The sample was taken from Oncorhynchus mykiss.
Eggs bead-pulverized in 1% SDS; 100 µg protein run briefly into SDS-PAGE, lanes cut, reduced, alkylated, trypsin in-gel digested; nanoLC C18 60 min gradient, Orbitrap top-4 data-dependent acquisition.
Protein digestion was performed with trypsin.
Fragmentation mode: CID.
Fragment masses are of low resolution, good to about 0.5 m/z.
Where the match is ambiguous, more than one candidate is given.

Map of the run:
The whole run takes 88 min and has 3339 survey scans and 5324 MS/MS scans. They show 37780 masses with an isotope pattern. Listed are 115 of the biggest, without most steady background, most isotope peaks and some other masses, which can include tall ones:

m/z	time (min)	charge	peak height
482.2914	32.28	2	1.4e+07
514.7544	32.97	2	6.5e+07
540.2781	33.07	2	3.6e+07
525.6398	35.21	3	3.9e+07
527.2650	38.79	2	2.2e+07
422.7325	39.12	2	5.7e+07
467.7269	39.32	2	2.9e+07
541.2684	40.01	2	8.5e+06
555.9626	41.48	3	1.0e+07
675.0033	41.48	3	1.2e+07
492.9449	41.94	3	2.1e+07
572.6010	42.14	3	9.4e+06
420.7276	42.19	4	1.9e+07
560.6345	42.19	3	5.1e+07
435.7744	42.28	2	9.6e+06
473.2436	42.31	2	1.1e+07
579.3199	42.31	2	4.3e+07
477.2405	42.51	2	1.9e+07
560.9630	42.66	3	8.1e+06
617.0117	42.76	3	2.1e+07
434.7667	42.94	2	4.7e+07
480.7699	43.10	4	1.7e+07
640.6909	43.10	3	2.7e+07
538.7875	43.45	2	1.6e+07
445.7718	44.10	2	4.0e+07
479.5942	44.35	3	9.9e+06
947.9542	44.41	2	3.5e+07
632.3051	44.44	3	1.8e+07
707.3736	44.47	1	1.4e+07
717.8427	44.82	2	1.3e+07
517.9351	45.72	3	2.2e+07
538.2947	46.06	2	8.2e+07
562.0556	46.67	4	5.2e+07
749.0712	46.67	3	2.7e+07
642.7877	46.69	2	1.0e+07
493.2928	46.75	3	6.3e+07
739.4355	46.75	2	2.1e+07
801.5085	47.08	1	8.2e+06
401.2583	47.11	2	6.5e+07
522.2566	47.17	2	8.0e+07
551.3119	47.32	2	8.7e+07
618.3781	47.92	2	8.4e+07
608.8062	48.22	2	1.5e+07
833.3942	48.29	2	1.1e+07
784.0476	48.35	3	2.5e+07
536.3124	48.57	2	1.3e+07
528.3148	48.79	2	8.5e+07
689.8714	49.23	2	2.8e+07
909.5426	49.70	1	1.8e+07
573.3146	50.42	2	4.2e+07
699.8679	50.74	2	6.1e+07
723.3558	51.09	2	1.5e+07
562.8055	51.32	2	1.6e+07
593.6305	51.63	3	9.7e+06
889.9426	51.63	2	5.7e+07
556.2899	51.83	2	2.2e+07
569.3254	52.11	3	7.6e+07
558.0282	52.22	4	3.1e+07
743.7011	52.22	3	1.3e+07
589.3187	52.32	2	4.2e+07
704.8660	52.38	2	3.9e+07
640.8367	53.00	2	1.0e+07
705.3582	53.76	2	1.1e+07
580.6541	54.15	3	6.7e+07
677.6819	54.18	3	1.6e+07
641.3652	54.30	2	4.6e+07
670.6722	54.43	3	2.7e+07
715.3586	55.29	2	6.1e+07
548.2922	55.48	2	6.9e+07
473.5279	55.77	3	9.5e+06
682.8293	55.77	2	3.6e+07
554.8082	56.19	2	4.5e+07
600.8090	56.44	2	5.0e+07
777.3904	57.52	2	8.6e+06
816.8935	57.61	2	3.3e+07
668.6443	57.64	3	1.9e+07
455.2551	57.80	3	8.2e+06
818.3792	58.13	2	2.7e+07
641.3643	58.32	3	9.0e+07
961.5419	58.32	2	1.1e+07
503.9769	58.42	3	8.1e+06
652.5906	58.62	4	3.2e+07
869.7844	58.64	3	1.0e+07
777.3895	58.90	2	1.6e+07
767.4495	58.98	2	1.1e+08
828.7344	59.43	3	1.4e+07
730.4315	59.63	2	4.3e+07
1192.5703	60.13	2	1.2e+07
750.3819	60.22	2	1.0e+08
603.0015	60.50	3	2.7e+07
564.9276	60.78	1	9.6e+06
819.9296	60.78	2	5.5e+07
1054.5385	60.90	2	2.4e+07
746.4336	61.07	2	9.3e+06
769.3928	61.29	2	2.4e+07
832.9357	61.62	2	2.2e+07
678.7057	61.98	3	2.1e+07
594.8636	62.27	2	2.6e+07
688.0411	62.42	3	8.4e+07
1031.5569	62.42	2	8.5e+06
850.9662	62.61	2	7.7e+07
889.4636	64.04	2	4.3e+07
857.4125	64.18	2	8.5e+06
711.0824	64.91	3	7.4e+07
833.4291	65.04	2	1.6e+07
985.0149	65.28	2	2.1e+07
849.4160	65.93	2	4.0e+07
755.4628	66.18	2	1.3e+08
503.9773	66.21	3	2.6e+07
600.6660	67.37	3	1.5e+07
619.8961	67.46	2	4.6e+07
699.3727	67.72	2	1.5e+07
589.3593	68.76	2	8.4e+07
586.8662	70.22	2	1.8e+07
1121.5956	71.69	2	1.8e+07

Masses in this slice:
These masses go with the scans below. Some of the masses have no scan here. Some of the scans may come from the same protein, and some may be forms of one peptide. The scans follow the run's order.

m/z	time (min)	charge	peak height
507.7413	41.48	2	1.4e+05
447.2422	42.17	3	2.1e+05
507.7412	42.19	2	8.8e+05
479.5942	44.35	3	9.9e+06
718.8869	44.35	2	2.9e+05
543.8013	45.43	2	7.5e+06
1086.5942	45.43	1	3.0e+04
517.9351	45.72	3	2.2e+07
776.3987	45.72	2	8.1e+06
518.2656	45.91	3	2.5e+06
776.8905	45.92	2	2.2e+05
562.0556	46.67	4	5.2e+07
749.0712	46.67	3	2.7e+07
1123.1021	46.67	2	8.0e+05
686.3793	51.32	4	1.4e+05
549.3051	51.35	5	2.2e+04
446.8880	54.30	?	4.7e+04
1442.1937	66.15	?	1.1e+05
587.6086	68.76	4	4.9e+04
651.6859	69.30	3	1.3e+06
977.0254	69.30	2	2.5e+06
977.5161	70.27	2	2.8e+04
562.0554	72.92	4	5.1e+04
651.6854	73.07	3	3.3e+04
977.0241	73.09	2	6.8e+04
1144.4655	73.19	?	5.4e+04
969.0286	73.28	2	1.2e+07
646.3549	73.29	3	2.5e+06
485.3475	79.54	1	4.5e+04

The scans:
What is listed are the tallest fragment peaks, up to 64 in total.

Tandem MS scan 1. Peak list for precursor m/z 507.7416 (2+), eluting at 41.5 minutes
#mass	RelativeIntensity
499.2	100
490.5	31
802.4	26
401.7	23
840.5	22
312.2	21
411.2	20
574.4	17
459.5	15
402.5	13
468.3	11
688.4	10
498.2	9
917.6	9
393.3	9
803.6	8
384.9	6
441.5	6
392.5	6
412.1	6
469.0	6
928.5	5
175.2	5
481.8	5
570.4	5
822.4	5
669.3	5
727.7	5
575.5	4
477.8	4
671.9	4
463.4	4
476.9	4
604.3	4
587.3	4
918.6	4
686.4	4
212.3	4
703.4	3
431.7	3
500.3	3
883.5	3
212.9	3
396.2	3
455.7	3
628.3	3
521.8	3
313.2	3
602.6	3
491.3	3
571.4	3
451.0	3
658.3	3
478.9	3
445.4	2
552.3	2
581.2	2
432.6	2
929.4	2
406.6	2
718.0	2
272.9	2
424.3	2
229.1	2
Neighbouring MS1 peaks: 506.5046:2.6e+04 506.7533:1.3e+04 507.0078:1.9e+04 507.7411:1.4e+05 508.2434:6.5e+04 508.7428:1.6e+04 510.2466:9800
First choice: PDNNYVHR
Est. probability: 99%
From: Vitellogenin (vtg1, Q92093)
Fragment ions:
ion	m/z
y1	175.2
y2	312.2
y3-H2O	393.3
y6++	401.7
y3	411.2
y3 M+1	412.1
b4-NH3	424.3
y7++	459.5
prec-H2O++	499.2
y4	574.4
y4 M+1	575.5
b5-NH3	587.3
b5	604.3
b6-NH3	686.4
y5	688.4
b6	703.4
y6	802.4
y6 M+1	803.6
b7-H2O	822.4
b7	840.5
y7	917.6
y7 M+1	918.6

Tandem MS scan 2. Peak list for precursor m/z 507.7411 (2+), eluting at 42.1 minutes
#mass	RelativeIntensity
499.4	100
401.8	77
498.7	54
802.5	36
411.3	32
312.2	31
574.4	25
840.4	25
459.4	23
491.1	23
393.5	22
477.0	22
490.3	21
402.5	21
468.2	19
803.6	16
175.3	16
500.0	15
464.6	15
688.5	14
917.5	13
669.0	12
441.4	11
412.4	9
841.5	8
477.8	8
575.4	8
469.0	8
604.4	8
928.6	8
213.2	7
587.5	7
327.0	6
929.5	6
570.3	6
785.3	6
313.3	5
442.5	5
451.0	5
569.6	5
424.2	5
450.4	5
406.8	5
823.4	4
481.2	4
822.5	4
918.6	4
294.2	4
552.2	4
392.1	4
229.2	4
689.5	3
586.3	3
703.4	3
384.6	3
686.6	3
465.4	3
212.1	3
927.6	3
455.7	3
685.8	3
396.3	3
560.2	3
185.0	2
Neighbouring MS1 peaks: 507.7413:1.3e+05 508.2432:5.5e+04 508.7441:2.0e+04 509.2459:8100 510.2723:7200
The same precursor as scan 1. Shared peaks include scan 1's y2, y3, y4, y5, y6, y6++, y7 and y7++.
First choice: PDNNYVHR
Est. probability: 99%
From: Vitellogenin (vtg1, Q92093)
Fragment ions:
ion	m/z
y1	175.3
b2	213.2
y2-H2O	294.2
y2	312.2
y6++	401.8
y3	411.3
y3 M+1	412.4
b4-NH3	424.2
b4	441.4
y7++	459.4
prec-H2O++	498.7
y4	574.4
y4 M+1	575.4
b5-H2O	586.3
b5	604.4
y5	688.5
y5 M+1	689.5
b6	703.4
y6	802.5
y6 M+1	803.6
b7-H2O	822.5
b7-NH3	823.4
b7	840.4
b7 M+1	841.5
y7	917.5
y7 M+1	918.6

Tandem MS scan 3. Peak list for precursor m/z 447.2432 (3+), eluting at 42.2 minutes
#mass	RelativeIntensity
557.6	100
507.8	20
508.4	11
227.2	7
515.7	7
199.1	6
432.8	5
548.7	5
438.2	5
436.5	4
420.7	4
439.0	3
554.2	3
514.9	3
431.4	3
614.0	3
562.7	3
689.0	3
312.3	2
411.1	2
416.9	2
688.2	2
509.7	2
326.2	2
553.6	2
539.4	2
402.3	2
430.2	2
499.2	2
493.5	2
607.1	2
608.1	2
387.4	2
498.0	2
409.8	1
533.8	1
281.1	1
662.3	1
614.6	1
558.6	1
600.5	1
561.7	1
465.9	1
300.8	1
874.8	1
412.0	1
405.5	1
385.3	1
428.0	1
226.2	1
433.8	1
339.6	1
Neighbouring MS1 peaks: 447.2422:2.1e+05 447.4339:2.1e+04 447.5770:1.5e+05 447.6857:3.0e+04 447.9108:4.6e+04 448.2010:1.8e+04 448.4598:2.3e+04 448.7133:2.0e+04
Compared with scan 1, the neutral mass is about 325.24 Da heavier. Shared peaks include scan 1's y2, y3 and y5.
First choice: IIVPDNNYVHR
Est. probability: 99%
From: Vitellogenin (vtg1, Q92093)
Fragment ions:
ion	m/z
a2	199.1
b2	227.2
y2	312.3
b3	326.2
y3	411.1
y8++	507.8
b9++	514.9
y9++	557.6
y10++	614.0
y5	688.2

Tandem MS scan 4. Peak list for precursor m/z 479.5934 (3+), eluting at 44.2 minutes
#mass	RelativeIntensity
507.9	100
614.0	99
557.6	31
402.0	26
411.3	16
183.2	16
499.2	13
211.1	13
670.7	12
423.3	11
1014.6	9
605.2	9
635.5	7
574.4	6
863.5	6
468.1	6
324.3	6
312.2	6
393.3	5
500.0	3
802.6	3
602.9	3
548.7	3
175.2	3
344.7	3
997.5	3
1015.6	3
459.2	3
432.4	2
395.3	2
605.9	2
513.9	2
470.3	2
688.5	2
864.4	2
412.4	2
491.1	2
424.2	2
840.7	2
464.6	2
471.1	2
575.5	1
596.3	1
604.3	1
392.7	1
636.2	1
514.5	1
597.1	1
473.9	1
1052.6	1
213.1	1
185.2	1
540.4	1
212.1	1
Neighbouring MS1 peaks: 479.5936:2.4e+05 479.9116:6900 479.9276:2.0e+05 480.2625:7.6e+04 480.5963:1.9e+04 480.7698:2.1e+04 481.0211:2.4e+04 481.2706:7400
Against scan 3, the neutral mass is about 97.05 Da heavier. The peaks in common include scan 3's y2, y3, y5, y8++, y9++ and y10++. Shifted by that mass: that scan's b2 to 324.3 (b3 here), b3 to 423.3 (b4 here).
First choice: PIIVPDNNYVHR
Est. probability: 99%
From: Vitellogenin (vtg1, Q92093)
Fragment ions:
ion	m/z
y1	175.2
a2	183.2
b2	211.1
y2	312.2
b3	324.3
y5++	344.7
y6++	402.0
y3	411.3
y3 M+1	412.4
b4	423.3
b4 M+1	424.2
b8++	432.4
y7++	459.2
y8-NH3++ or y8-H2O++	499.2
y8++	507.9
b9++	513.9
y9++	557.6
y4	574.4
y4 M+1	575.5
y10-H2O++ or y10-NH3++	605.2
y10++	614.0
b6	635.5
y11++	670.7
y5	688.5
y6	802.6
b8	863.5
b8 M+1	864.4
y8-NH3	997.5
y8	1014.6
y8 M+1	1015.6

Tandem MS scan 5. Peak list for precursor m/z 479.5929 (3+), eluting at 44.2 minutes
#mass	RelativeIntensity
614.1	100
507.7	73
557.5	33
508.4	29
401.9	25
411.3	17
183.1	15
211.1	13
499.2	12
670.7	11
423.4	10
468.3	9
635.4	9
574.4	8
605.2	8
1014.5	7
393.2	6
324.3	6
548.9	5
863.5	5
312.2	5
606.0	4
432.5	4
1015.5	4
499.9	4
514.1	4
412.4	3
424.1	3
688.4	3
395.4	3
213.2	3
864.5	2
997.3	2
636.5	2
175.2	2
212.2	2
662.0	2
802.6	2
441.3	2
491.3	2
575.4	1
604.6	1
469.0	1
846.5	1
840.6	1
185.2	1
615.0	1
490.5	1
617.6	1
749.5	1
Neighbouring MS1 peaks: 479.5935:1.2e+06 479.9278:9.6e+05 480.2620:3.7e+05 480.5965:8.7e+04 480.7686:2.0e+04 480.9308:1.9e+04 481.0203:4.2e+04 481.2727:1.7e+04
Same precursor as scan 4 and at about the same time. The peaks in common include that scan's y4, y5, y6++, y8, y8++, y9++, y10++ and y11++.
First choice: PIIVPDNNYVHR
Est. probability: 99%
From: Vitellogenin (vtg1, Q92093)
Fragment ions:
ion	m/z
a2	183.1
b2	211.1
y2	312.2
b3	324.3
a4	395.4
y6++	401.9
y3	411.3
y3 M+1	412.4
b4 or b8-H2O++	423.4
b8++	432.5
y8-NH3++ or y8-H2O++	499.2
y8++	507.7
b9++	514.1
y9++	557.5
y4	574.4
y4 M+1	575.4
y10++	614.1
b6	635.4
b6 M+1	636.5
y11++	670.7
y5	688.4
b7	749.5
b8	863.5
b8 M+1	864.5
y8	1014.5
y8 M+1	1015.5

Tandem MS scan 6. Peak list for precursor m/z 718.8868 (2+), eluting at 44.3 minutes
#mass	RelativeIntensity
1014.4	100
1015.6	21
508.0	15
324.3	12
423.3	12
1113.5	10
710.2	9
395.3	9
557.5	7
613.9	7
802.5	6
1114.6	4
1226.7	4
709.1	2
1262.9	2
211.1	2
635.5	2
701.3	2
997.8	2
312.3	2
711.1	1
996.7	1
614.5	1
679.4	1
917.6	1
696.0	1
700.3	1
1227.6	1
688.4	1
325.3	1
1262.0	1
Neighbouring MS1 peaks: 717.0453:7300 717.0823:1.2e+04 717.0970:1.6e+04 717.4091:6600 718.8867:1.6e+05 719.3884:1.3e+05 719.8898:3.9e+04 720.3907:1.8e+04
Same neutral mass as scan 4, in a different charge state and at about the same time. Shared peaks include scan 4's b6, y2, y5, y6, y8, y8++, y9++ and y10++.
First choice: PIIVPDNNYVHR
Est. probability: 99%
From: Vitellogenin (vtg1, Q92093)
Fragment ions:
ion	m/z
y2	312.3
b3	324.3
a4	395.3
b4	423.3
y8++	508.0
y9++	557.5
y10++	613.9
b6	635.5
y5	688.4
prec-H2O++	710.2
y6	802.5
y8	1014.4
y8 M+1	1015.6
y9	1113.5
y9 M+1	1114.6
y10	1226.7
y10 M+1	1227.6
b11	1262.9

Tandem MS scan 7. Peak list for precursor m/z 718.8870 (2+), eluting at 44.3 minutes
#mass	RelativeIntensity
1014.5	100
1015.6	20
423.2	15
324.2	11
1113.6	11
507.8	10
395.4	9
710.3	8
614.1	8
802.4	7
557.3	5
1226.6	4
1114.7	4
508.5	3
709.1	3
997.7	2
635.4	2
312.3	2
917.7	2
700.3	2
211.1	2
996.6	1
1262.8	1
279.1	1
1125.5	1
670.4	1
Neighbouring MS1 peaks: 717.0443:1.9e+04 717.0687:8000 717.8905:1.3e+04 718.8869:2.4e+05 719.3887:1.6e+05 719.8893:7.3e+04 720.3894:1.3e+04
Same precursor as scan 6 and at about the same time. Shared peaks include that scan's b6, y2, y6, y8, y8++, y9, y10 and y10++.
First choice: PIIVPDNNYVHR
Est. probability: 99%
From: Vitellogenin (vtg1, Q92093)
Fragment ions:
ion	m/z
b2	211.1
y2	312.3
b3	324.2
a4	395.4
b4	423.2
y8++	507.8
y10++	614.1
b6	635.4
y6	802.4
y8-NH3	997.7
y8	1014.5
y8 M+1	1015.6
y9	1113.6
y9 M+1	1114.7
y10	1226.6

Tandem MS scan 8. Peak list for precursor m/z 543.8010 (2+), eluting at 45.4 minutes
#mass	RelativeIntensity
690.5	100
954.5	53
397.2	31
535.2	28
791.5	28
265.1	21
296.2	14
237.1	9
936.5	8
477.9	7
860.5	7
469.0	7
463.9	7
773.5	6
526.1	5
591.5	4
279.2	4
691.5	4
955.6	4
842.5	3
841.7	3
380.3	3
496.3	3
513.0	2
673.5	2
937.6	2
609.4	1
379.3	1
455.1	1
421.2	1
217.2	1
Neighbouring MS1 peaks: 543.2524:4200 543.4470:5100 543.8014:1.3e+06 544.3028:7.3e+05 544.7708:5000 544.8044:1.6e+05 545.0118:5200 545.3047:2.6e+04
First choice: ILNHLVTYN
Est. probability: 99%
From: Vitellogenin (vtg1, Q92093)
Fragment ions:
ion	m/z
y2-NH3	279.2
y2	296.2
y3-NH3	380.3
y3	397.2
b8++	477.9
y4	496.3
b5	591.5
y5	609.4
b6	690.5
b6 M+1	691.5
b7-H2O	773.5
b7	791.5
y7-H2O	842.5
y7	860.5
b8-H2O	936.5
b8	954.5

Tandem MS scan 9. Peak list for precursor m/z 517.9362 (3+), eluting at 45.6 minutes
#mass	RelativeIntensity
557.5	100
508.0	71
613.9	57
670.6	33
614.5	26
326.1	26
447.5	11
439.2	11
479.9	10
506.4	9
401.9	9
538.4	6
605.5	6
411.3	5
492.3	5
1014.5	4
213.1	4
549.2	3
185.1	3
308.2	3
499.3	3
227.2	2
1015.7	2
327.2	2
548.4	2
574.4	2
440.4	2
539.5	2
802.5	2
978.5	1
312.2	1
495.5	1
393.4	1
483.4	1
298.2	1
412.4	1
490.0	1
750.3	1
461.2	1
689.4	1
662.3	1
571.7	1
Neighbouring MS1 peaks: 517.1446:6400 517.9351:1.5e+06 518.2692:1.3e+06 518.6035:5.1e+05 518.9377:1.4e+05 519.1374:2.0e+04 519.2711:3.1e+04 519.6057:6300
Compared with scan 7, the neutral mass is about 115.03 Da heavier. Recurring here: scan 7's y8, y8++ and y10++. Shifted by that mass: scan 7's b2 to 326.1 (b3 here), b3 to 439.2 (b4 here), b4 to 538.4 (b5 here).
First choice: DPIIVPDNNYVHR
Est. probability: 99%
From: Vitellogenin (vtg1, Q92093)
Fragment ions:
ion	m/z
a2	185.1
b2	213.1
b3-H2O	308.2
b3	326.1
y6++	401.9
y3	411.3
y3 M+1	412.4
b4	439.2
b4 M+1	440.4
y11+++	447.5
y12+++	479.9
y8++	508.0
b5	538.4
b5 M+1	539.5
y9++	557.5
y10++	613.9
y11++	670.6
b9	978.5
y8	1014.5
y8 M+1	1015.7

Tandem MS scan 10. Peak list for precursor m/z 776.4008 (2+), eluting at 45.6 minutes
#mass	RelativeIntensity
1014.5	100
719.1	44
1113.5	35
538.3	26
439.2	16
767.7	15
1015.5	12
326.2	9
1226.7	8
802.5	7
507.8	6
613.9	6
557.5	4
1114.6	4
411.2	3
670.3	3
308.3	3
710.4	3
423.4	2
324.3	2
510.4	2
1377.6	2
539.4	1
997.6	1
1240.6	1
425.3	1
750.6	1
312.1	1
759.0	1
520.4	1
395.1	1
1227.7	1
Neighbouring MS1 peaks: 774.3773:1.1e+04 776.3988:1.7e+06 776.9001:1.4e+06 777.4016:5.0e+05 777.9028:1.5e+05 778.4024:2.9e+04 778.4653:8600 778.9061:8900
The same neutral mass as scan 9, in a different charge state and at about the same time. The peaks in common include that scan's b3, b4, b5, y8, y8++ and y10++.
First choice: DPIIVPDNNYVHR
Est. probability: 99%
From: Vitellogenin (vtg1, Q92093)
Fragment ions:
ion	m/z
b3-H2O	308.3
y2	312.1
b3	326.2
b4	439.2
y8++	507.8
b5-H2O	520.4
b5	538.3
b5 M+1	539.4
y10++	613.9
y12++	719.1
prec-H2O++	767.7
y6	802.5
y8	1014.5
y8 M+1	1015.5
y9	1113.5
y9 M+1	1114.6
y10	1226.7
y10 M+1	1227.7
b11	1240.6

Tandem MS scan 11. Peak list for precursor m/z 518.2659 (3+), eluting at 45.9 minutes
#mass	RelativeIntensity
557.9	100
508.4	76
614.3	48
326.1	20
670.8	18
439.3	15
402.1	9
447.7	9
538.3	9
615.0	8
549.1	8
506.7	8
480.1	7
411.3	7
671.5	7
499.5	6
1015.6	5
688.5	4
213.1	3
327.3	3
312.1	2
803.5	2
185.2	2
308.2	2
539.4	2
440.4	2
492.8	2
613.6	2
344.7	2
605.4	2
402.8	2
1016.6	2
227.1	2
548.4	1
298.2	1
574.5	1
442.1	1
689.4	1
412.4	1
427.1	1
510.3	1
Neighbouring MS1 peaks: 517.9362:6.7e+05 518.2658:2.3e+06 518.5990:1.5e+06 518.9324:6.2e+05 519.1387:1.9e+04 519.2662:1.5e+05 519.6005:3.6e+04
Relative to scan 10, the neutral mass is about 0.99 Da heavier. Shared peaks include that scan's b3, b4, b5, y2 and y10++.
First choice: DPIIVPDN(+0.98)NYVHR
Est. probability: 85%
Not ruled out: DPIIVPDNN(+0.98)YVHR (15%)
From: Vitellogenin (vtg1, Q92093)
Fragment ions for the leading candidate:
ion	m/z
a2	185.2
b2	213.1
b3-H2O	308.2
y2	312.1
b3	326.1
y6++	402.1
y3	411.3
y3 M+1	412.4
b4	439.3
b4 M+1	440.4
y11+++	447.7
y12+++	480.1
y8-H2O++	499.5
y8++	508.4
b5	538.3
b5 M+1	539.4
y9-H2O++	549.1
y9++	557.9
y10++	614.3
y11++	670.8
y5	688.5
y5 M+1	689.4
y6	803.5
y8	1015.6
y8 M+1	1016.6

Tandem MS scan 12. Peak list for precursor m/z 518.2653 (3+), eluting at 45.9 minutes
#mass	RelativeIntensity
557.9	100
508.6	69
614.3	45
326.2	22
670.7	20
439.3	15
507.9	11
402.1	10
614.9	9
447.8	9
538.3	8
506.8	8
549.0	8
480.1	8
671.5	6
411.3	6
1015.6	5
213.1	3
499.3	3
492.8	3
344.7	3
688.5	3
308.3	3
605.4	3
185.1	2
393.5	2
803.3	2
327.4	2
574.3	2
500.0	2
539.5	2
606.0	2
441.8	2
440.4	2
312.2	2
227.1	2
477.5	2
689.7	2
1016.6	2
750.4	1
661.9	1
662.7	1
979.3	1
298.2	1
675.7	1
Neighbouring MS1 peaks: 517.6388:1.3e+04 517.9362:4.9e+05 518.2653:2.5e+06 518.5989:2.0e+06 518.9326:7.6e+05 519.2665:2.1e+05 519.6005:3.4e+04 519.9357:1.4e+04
Same precursor as scan 11 and at about the same time. The peaks in common include that scan's y6++, y8, y8++, y9++, y10++, y11++, y11+++ and y12+++.
First choice: DPIIVPDN(+0.98)NYVHR
Est. probability: 95%
From: Vitellogenin (vtg1, Q92093)
Fragment ions:
ion	m/z
a2	185.1
b2	213.1
b3-H2O	308.3
b3	326.2
y5++	344.7
y6++	402.1
y3	411.3
b4	439.3
b4 M+1	440.4
y11+++	447.8
y12+++	480.1
y8-H2O++	499.3
y8++	508.6
b5	538.3
b5 M+1	539.5
y9-H2O++	549.0
y9++	557.9
y4	574.3
y10-H2O++	605.4
y10++	614.3
y11++	670.7
y5	688.5
b7	750.4
y6	803.3
y8	1015.6
y8 M+1	1016.6

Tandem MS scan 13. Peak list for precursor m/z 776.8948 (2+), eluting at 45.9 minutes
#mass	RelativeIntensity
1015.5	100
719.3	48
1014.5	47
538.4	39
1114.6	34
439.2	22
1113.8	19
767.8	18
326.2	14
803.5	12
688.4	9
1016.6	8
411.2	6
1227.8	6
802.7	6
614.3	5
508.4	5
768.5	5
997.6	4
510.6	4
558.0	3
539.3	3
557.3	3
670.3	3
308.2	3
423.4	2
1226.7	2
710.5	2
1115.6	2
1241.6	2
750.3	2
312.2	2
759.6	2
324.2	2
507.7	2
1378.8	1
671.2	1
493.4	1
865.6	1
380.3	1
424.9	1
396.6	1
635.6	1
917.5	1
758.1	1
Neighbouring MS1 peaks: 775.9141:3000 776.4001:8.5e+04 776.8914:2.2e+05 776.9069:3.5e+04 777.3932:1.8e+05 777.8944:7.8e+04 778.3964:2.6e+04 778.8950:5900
The same neutral mass as scan 11, at another charge and at about the same time. The peaks in common include that scan's b5, y2, y5, y6, y8, y8++, y9++ and y10++.
First choice: DPIIVPDN(+0.98)NYVHR
Est. probability: 98%
From: Vitellogenin (vtg1, Q92093)
Fragment ions:
ion	m/z
b3-H2O	308.2
y2	312.2
b3	326.2
b4	439.2
y8++	508.4
a5	510.6
b5	538.4
b5 M+1	539.3
y4-NH3	557.3
y9++	558.0
y10++	614.3
y5-H2O	670.3
y5-H2O M+1	671.2
y5	688.4
y12-H2O++	710.5
y12++	719.3
prec-H2O++	767.8
y6	803.5
b8	865.6
y8-H2O	997.6
y8	1015.5
y8 M+1	1016.6
y9	1114.6
y9 M+1	1115.6
y10	1227.8
b12	1378.8

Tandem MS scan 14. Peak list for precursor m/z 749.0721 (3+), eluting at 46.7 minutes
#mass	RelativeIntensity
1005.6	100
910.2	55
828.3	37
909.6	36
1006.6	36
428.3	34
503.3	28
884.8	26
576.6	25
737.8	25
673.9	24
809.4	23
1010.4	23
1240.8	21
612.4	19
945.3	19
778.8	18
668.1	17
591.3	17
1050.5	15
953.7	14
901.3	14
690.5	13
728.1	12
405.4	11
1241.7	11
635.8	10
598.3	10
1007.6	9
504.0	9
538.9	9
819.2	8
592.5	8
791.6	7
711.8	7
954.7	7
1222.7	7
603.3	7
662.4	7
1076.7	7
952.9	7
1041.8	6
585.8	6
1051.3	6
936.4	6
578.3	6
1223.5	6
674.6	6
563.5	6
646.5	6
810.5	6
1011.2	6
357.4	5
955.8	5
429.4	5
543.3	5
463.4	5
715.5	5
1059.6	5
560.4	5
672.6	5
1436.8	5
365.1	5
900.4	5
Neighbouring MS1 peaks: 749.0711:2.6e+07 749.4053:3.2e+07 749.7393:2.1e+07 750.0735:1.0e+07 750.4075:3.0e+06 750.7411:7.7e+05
Against scan 8, this peptide measures about 1158.61 Da heavier. Recurring here: that scan's b5, b6 and b7.
First choice: ILNHLVTYNTAPVHEDAPLK
Est. probability: 99%
From: Vitellogenin (vtg1, Q92093)
Fragment ions:
ion	m/z
y3	357.4
y7++	405.4
y4	428.3
y4 M+1	429.4
y9++	503.3
y10++	538.9
y5	543.3
b10-H2O++	576.6
b5	591.3
y17+++	635.8
y12++	646.5
y18+++	673.9
b6	690.5
y13++	728.1
y14++ or b14-H2O++	778.8
b7	791.6
y7	809.4
y7 M+1	810.5
y15++	828.3
y16++	884.8
b16++	909.6
b17++	945.3
y17++	952.9
y9	1005.6
y9 M+1	1006.6
y18++	1010.4
b19++ or b9-H2O	1050.5
y10-NH3	1059.6
y10	1076.7
b11-H2O	1222.7
b11-H2O M+1	1223.5
b11	1240.8
b11 M+1	1241.7
b13	1436.8

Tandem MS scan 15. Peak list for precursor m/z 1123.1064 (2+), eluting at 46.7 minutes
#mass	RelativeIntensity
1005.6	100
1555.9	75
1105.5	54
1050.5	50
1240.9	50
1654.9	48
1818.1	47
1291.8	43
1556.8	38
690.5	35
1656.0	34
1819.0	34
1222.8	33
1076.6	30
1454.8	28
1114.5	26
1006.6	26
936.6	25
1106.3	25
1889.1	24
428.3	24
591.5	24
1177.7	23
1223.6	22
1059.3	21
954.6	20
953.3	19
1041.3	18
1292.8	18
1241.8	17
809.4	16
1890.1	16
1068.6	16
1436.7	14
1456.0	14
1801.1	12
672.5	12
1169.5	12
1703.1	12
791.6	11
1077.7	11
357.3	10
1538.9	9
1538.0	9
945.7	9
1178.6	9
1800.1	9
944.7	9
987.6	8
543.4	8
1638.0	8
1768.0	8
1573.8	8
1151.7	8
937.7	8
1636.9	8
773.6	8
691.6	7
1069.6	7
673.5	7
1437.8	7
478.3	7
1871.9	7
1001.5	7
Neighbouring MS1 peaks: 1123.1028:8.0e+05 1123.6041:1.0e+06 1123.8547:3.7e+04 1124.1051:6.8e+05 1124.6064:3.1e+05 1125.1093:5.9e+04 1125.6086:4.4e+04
Same neutral mass as scan 14, at another charge and at about the same time. Recurring here: that scan's b11, y3, y4, y5, y7, y9, y10 and y17++.
First choice: ILNHLVTYNTAPVHEDAPLK
Est. probability: 99%
From: Vitellogenin (vtg1, Q92093)
Fragment ions:
ion	m/z
y3	357.3
y4	428.3
b4	478.3
y5	543.4
b5	591.5
y6 or b6-H2O	672.5
b6	690.5
b6 M+1	691.6
b7-H2O	773.6
b7	791.6
y7	809.4
b8-H2O	936.6
y17++	953.3
b8	954.6
y9-H2O	987.6
y9	1005.6
y9 M+1	1006.6
b19++ or b9-H2O	1050.5
b9	1068.6
b9 M+1	1069.6
y10	1076.6
y10 M+1	1077.7
prec-H2O++	1114.5
b10-H2O	1151.7
b10	1169.5
y11	1177.7
y11 M+1	1178.6
b11-H2O	1222.8
b11-H2O M+1	1223.6
b11	1240.9
b11 M+1	1241.8
y12	1291.8
y12 M+1	1292.8
b13 or y13-H2O	1436.7
y13	1454.8
y13 M+1	1456.0
y14-NH3	1538.9
y14	1555.9
y14 M+1	1556.8
b14	1573.8
y15-H2O	1636.9
y15-H2O M+1	1638.0
y15	1654.9
y15 M+1	1656.0
b15	1703.1
y16	1768.0
b16-H2O	1800.1
b16-NH3	1801.1
b16	1818.1
b16 M+1	1819.0
b17-NH3	1871.9
b17	1889.1
b17 M+1	1890.1

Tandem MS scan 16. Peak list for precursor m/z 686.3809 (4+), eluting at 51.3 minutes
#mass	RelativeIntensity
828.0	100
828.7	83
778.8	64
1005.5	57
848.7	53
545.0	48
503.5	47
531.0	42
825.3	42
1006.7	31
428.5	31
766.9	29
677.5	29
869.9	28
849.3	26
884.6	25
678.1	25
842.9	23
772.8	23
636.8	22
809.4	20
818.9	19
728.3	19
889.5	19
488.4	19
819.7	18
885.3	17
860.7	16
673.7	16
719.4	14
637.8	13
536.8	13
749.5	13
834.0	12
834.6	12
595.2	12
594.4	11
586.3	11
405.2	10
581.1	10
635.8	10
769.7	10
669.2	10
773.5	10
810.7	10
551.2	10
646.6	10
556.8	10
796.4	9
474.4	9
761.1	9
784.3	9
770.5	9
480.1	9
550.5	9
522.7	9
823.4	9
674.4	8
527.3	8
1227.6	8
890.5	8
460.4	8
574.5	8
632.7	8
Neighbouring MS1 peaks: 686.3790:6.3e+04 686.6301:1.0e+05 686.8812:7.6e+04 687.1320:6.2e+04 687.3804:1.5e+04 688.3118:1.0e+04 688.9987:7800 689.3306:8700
Compared with scan 15, the neutral mass is about 497.30 Da heavier. Shared peaks include that scan's y4, y7 and y9.
First choice: AQAVKILNHLVTYNTAPVHEDAPLK
Est. probability: 99%
From: Vitellogenin (vtg1, Q92093)
Fragment ions:
ion	m/z
y7++	405.2
y4	428.5
b9++	488.4
y9++	503.5
b10++	545.0
b11++ or b6-NH3	594.4
y17+++ or b12-H2O++	635.8
y12++	646.6
y14++	778.8
y7	809.4
y15++	828.0
b23+++	828.7
b15++	834.0
y23+++	848.7
y16++	884.6
y9	1005.5
y9 M+1	1006.7
y22-H2O++	1227.6

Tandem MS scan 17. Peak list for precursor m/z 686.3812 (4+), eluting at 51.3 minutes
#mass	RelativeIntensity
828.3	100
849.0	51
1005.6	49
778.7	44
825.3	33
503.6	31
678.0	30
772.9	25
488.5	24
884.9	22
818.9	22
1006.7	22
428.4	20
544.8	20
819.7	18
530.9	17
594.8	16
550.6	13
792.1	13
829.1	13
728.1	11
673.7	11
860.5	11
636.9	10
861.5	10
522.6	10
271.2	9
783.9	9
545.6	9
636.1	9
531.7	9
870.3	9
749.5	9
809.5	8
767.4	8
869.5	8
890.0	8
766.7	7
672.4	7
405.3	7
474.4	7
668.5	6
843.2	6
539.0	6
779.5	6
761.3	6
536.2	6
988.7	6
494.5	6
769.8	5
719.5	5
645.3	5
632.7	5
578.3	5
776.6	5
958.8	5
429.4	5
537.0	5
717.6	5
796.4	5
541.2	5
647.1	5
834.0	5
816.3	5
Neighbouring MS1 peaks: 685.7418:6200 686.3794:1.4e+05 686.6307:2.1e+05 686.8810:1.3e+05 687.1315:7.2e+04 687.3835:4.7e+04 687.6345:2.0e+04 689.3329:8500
Same precursor as scan 16 and at about the same time. Shared peaks include scan 16's y4, y7, y7++, y9, y9++, y14++, y15++ and y16++.
First choice: AQAVKILNHLVTYNTAPVHEDAPLK
Est. probability: 99%
From: Vitellogenin (vtg1, Q92093)
Fragment ions:
ion	m/z
b3	271.2
y7++	405.3
y4	428.4
y4 M+1	429.4
b9++	488.5
y9++	503.6
y10++	539.0
b10++	544.8
b12-H2O++ or y17+++	636.1
y6	672.4
y13++	728.1
y14++	778.7
b14++	783.9
y21+++	792.1
y7	809.5
y22+++ or b15-H2O++	825.3
y15++	828.3
b15++	834.0
b16++	869.5
y16++	884.9
y9	1005.6
y9 M+1	1006.7

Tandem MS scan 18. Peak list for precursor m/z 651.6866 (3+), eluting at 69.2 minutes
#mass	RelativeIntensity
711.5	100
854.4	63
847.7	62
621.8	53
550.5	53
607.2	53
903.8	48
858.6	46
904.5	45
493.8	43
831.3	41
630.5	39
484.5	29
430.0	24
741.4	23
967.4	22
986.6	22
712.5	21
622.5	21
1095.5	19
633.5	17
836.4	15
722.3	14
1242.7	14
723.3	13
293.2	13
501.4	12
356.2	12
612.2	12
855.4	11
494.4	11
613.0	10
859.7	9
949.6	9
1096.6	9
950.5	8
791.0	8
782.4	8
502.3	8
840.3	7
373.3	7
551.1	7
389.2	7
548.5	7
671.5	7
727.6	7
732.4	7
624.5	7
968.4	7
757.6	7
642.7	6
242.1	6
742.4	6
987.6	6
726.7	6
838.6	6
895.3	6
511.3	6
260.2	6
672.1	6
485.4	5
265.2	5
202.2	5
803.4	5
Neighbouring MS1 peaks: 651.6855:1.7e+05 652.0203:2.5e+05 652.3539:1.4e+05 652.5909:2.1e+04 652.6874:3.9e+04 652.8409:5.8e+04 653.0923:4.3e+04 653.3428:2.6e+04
First choice: YEFATEILQM(+15.99)PIQLLK
Est. probability: 99%
From: Vitellogenin (vtg1, Q92093)
Fragment ions:
ion	m/z
y2	260.2
a2	265.2
b2	293.2
y3-NH3 or y6++	356.2
y3	373.3
y7++	430.0
b8++	484.5
y8++	493.8
y4	501.4
b4	511.3
b9++	548.5
y9++	550.5
y10++	607.2
b5	612.2
b10++	621.8
y11++	671.5
y6	711.5
y6 M+1	712.5
y12++	722.3
b6	741.4
b6 M+1	742.4
y13++	757.6
b13++	791.0
y14++	831.3
b7-H2O	836.4
b14-H2O++	838.6
b14++	847.7
b7	854.4
b7 M+1	855.4
y7	858.6
y7 M+1	859.7
b15++	903.8
b8-H2O	949.6
b8	967.4
b8 M+1	968.4
y8	986.6
y8 M+1	987.6
b9	1095.5
b9 M+1	1096.6
b10	1242.7

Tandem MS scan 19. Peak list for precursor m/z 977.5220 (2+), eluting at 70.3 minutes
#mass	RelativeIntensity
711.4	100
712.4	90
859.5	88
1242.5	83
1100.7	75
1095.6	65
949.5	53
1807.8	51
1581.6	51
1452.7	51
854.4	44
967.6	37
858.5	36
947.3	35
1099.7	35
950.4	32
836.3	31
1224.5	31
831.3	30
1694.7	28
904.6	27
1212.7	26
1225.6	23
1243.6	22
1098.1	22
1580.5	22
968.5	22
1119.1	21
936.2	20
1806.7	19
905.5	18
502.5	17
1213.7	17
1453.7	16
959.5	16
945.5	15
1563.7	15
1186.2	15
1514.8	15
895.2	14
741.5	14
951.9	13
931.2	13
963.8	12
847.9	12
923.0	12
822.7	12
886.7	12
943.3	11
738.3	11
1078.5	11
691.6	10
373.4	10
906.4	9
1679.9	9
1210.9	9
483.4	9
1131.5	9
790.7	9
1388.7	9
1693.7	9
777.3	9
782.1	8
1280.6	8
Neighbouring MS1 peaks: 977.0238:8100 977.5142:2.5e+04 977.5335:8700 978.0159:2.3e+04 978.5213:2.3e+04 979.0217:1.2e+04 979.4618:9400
Relative to scan 18, the neutral mass is about 0.99 Da heavier. Shared peaks include that scan's b7, b8, b9, b10, y3 and y14++.
First choice: YEFATEILQM(+15.99)PIQ(+0.98)LLK
Est. probability: 90%
Not ruled out: YEFATEILQM(+15.99)PIQLLK as its M+1 isotope (5%)
From: Vitellogenin (vtg1, Q92093)
Fragment ions for the leading candidate:
ion	m/z
y3	373.4
y4	502.5
y14++	831.3
b7-H2O	836.3
b7	854.4
y7	859.5
b8-H2O	949.5
b8-H2O M+1	950.4
b8	967.6
b9-NH3	1078.5
b9	1095.6
y9	1100.7
b10-H2O	1224.5
b10-H2O M+1	1225.6
b10	1242.5
b10 M+1	1243.6
b12	1452.7
b12 M+1	1453.7
y13	1514.8
b13-H2O	1563.7
b13	1581.6
b14	1694.7
b15	1807.8

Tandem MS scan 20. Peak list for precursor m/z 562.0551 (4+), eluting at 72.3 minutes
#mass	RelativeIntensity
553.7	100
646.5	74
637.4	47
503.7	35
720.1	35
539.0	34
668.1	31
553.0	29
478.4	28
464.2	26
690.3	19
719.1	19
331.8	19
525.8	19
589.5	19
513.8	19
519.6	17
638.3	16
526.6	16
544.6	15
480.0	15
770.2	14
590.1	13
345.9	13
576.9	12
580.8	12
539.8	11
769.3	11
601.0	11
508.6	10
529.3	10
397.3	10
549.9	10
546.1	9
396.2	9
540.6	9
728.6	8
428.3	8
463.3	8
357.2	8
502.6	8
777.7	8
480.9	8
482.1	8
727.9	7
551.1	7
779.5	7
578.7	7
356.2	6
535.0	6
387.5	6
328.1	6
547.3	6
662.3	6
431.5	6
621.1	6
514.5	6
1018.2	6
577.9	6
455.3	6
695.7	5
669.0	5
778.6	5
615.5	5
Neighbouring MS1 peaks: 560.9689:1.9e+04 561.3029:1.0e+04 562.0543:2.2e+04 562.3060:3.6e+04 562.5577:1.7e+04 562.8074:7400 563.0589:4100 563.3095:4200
Same neutral mass as scan 14, in a different charge state, but 26 min later. Recurring here: scan 14's b6, y3, y4, y9++, y10++, y12++ and y13++.
First choice: ILNHLVTYNTAPVHEDAPLK
Est. probability: 99%
From: Vitellogenin (vtg1, Q92093)
Fragment ions:
ion	m/z
b6++	345.9
y3	357.2
y4	428.3
b4	478.4
y9++	503.7
b9++	535.0
y10++	539.0
y11++	589.5
b11++	621.1
y12-H2O++	637.4
y12++	646.5
b6	690.3
b13++ or y13-H2O++	719.1
y13++	727.9

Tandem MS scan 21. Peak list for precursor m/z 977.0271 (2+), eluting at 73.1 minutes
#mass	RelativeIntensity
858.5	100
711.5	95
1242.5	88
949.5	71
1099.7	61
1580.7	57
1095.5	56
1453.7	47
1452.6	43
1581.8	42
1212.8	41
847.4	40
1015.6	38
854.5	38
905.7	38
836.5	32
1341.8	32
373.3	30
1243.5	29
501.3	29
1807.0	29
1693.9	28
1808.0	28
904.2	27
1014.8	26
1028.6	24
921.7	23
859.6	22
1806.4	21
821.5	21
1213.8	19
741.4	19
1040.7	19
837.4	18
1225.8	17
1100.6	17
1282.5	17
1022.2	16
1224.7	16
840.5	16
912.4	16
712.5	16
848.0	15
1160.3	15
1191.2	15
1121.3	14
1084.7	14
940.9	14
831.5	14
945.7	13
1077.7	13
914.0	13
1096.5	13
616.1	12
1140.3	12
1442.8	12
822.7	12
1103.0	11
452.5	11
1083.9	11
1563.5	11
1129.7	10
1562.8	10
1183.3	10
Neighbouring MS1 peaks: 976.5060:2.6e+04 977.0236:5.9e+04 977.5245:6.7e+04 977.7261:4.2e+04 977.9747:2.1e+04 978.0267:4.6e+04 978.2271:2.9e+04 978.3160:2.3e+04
The same neutral mass as scan 18, in a different charge state, but 4 min later. Shared peaks include that scan's b6, b7, b9, b10, y3, y4, y6 and y7.
First choice: YEFATEILQM(+15.99)PIQLLK
Est. probability: 99%
From: Vitellogenin (vtg1, Q92093)
Fragment ions:
ion	m/z
y3	373.3
y4	501.3
y6	711.5
y6 M+1	712.5
b6	741.4
b7-H2O	836.5
b7-H2O M+1	837.4
y7-H2O	840.5
b7	854.5
y7	858.5
y7 M+1	859.6
b8-H2O	949.5
b9	1095.5
b9 M+1	1096.5
y9	1099.7
y9 M+1	1100.6
y10	1212.8
y10 M+1	1213.8
b10-H2O	1224.7
b10	1242.5
b10 M+1	1243.5
y11	1341.8
y12	1442.8
b12	1452.6
b12 M+1	1453.7
b13-H2O	1562.8
b13	1580.7
b13 M+1	1581.8
b14	1693.9
b15	1807.0
b15 M+1	1808.0

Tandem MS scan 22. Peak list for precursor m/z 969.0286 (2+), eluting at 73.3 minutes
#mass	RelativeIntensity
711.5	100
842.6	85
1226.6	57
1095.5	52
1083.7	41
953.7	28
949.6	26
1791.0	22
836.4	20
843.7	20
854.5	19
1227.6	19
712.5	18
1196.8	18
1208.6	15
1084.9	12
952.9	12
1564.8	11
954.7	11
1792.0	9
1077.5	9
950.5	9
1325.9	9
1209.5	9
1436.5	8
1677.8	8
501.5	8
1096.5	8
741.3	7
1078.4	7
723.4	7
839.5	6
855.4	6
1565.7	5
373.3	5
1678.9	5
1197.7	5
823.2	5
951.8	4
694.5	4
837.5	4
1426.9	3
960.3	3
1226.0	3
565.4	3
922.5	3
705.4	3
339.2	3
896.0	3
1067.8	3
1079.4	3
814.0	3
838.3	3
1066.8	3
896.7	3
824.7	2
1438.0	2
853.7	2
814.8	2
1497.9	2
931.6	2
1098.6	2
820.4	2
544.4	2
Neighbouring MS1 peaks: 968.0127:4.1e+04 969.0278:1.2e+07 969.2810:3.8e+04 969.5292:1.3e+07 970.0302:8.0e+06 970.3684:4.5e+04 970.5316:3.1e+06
Compared with scan 18, this peptide measures about 16.00 Da lighter. Recurring here: scan 18's b6, b7, b9, y3, y4 and y6. Moved by the same mass, divided by the ion's charge: that scan's b10 to 1226.6, y7 to 842.6, y14++ to 823.2.
First choice: YEFATEILQMPIQLLK
Est. probability: 99%
From: Vitellogenin (vtg1, Q92093)
Fragment ions:
ion	m/z
y3	373.3
y4	501.5
y6-NH3	694.5
y6	711.5
y6 M+1	712.5
b6-H2O	723.4
b6	741.3
y14-H2O++	814.0
y14++	823.2
y7-H2O	824.7
b7-H2O	836.4
b7-H2O M+1	837.5
y7	842.6
y7 M+1	843.7
b7	854.5
b7 M+1	855.4
b8-H2O	949.6
b8-H2O M+1	950.5
prec-H2O++	960.3
y9-NH3	1066.8
b9-H2O	1077.5
y9	1083.7
b9	1095.5
b9 M+1	1096.5
y10	1196.8
y10 M+1	1197.7
b10-H2O	1208.6
b10	1226.6
b10 M+1	1227.6
y11	1325.9
y12	1426.9
y13	1497.9
b13	1564.8
b13 M+1	1565.7
b14	1677.8
b14 M+1	1678.9
b15	1791.0
b15 M+1	1792.0

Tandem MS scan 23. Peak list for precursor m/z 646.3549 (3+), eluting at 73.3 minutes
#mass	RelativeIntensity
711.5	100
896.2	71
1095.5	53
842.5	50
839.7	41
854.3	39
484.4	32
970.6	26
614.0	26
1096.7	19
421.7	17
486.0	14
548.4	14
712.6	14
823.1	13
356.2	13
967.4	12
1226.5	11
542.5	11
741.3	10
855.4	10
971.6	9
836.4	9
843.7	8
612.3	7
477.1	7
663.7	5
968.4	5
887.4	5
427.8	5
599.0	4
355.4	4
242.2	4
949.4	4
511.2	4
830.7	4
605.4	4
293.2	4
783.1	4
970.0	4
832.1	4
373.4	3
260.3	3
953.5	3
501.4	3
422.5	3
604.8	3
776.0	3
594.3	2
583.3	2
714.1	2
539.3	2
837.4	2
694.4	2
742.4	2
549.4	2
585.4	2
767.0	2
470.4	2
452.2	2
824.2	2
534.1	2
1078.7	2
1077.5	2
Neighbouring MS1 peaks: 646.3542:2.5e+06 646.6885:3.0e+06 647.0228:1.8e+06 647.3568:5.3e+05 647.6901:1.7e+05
The same neutral mass as scan 22, at another charge and at about the same time. The peaks in common include that scan's b7, b9, b10, y3, y4, y6, y7 and y14++.
First choice: YEFATEILQMPIQLLK
Est. probability: 99%
From: Vitellogenin (vtg1, Q92093)
Fragment ions:
ion	m/z
y2	260.3
b2	293.2
y3-NH3 or y6++	356.2
y3	373.4
y7++	421.7
b8++	484.4
y8++	486.0
y4	501.4
b4	511.2
b9-H2O++	539.3
y9++	542.5
b9++	548.4
b5-H2O	594.3
y10++	599.0
b10-H2O++	604.8
b5	612.3
b10++	614.0
y11++	663.7
y6-NH3	694.4
y6	711.5
y6 M+1	712.6
y12++	714.1
b6	741.3
b6 M+1	742.4
b13++	783.1
y14++	823.1
b7-H2O	836.4
b7-H2O M+1	837.4
b14++	839.7
y7	842.5
y7 M+1	843.7
b7	854.3
b7 M+1	855.4
b15++	896.2
b8-H2O	949.4
y8-NH3	953.5
b8	967.4
b8 M+1	968.4
y8	970.6
y8 M+1	971.6
b9	1095.5
b10	1226.5

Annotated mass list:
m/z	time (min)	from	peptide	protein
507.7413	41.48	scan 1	PDNNYVHR	vtg1
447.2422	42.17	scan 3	IIVPDNNYVHR	vtg1
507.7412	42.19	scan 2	PDNNYVHR	vtg1
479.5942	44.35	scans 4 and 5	PIIVPDNNYVHR	vtg1
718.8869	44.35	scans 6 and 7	PIIVPDNNYVHR	vtg1
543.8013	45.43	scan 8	ILNHLVTYN	vtg1
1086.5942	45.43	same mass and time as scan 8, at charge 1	ILNHLVTYN	vtg1
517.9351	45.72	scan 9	DPIIVPDNNYVHR	vtg1
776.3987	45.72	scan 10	DPIIVPDNNYVHR	vtg1
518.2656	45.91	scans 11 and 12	DPIIVPDN(+0.98)NYVHR	vtg1
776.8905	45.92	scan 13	DPIIVPDN(+0.98)NYVHR	vtg1
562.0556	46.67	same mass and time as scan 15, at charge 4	ILNHLVTYNTAPVHEDAPLK	vtg1
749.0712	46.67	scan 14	ILNHLVTYNTAPVHEDAPLK	vtg1
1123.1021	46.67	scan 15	ILNHLVTYNTAPVHEDAPLK	vtg1
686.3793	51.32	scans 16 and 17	AQAVKILNHLVTYNTAPVHEDAPLK	vtg1
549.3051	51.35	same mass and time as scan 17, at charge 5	AQAVKILNHLVTYNTAPVHEDAPLK	vtg1
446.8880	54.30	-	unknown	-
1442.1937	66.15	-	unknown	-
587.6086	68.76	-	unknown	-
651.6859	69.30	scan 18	YEFATEILQM(+15.99)PIQLLK	vtg1
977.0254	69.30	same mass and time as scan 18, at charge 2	YEFATEILQM(+15.99)PIQLLK	vtg1
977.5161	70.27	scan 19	YEFATEILQM(+15.99)PIQ(+0.98)LLK	vtg1
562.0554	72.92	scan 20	ILNHLVTYNTAPVHEDAPLK	vtg1
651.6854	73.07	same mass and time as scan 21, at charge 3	YEFATEILQM(+15.99)PIQLLK	vtg1
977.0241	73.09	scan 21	YEFATEILQM(+15.99)PIQLLK	vtg1
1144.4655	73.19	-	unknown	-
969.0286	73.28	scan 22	YEFATEILQMPIQLLK	vtg1
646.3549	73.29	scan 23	YEFATEILQMPIQLLK	vtg1
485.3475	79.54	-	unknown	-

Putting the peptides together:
- Scans 1, 2, 3, 4, 5, 6, 7, 8, 9, 10, 11, 12, 13, 14, 15, 16, 17, 18, 19, 20, 21, 22 and 23: 8 peptides of Vitellogenin (vtg1, Q92093). These scans cover residues 270-282, 287-302 and 308-332 of its 1659 residues.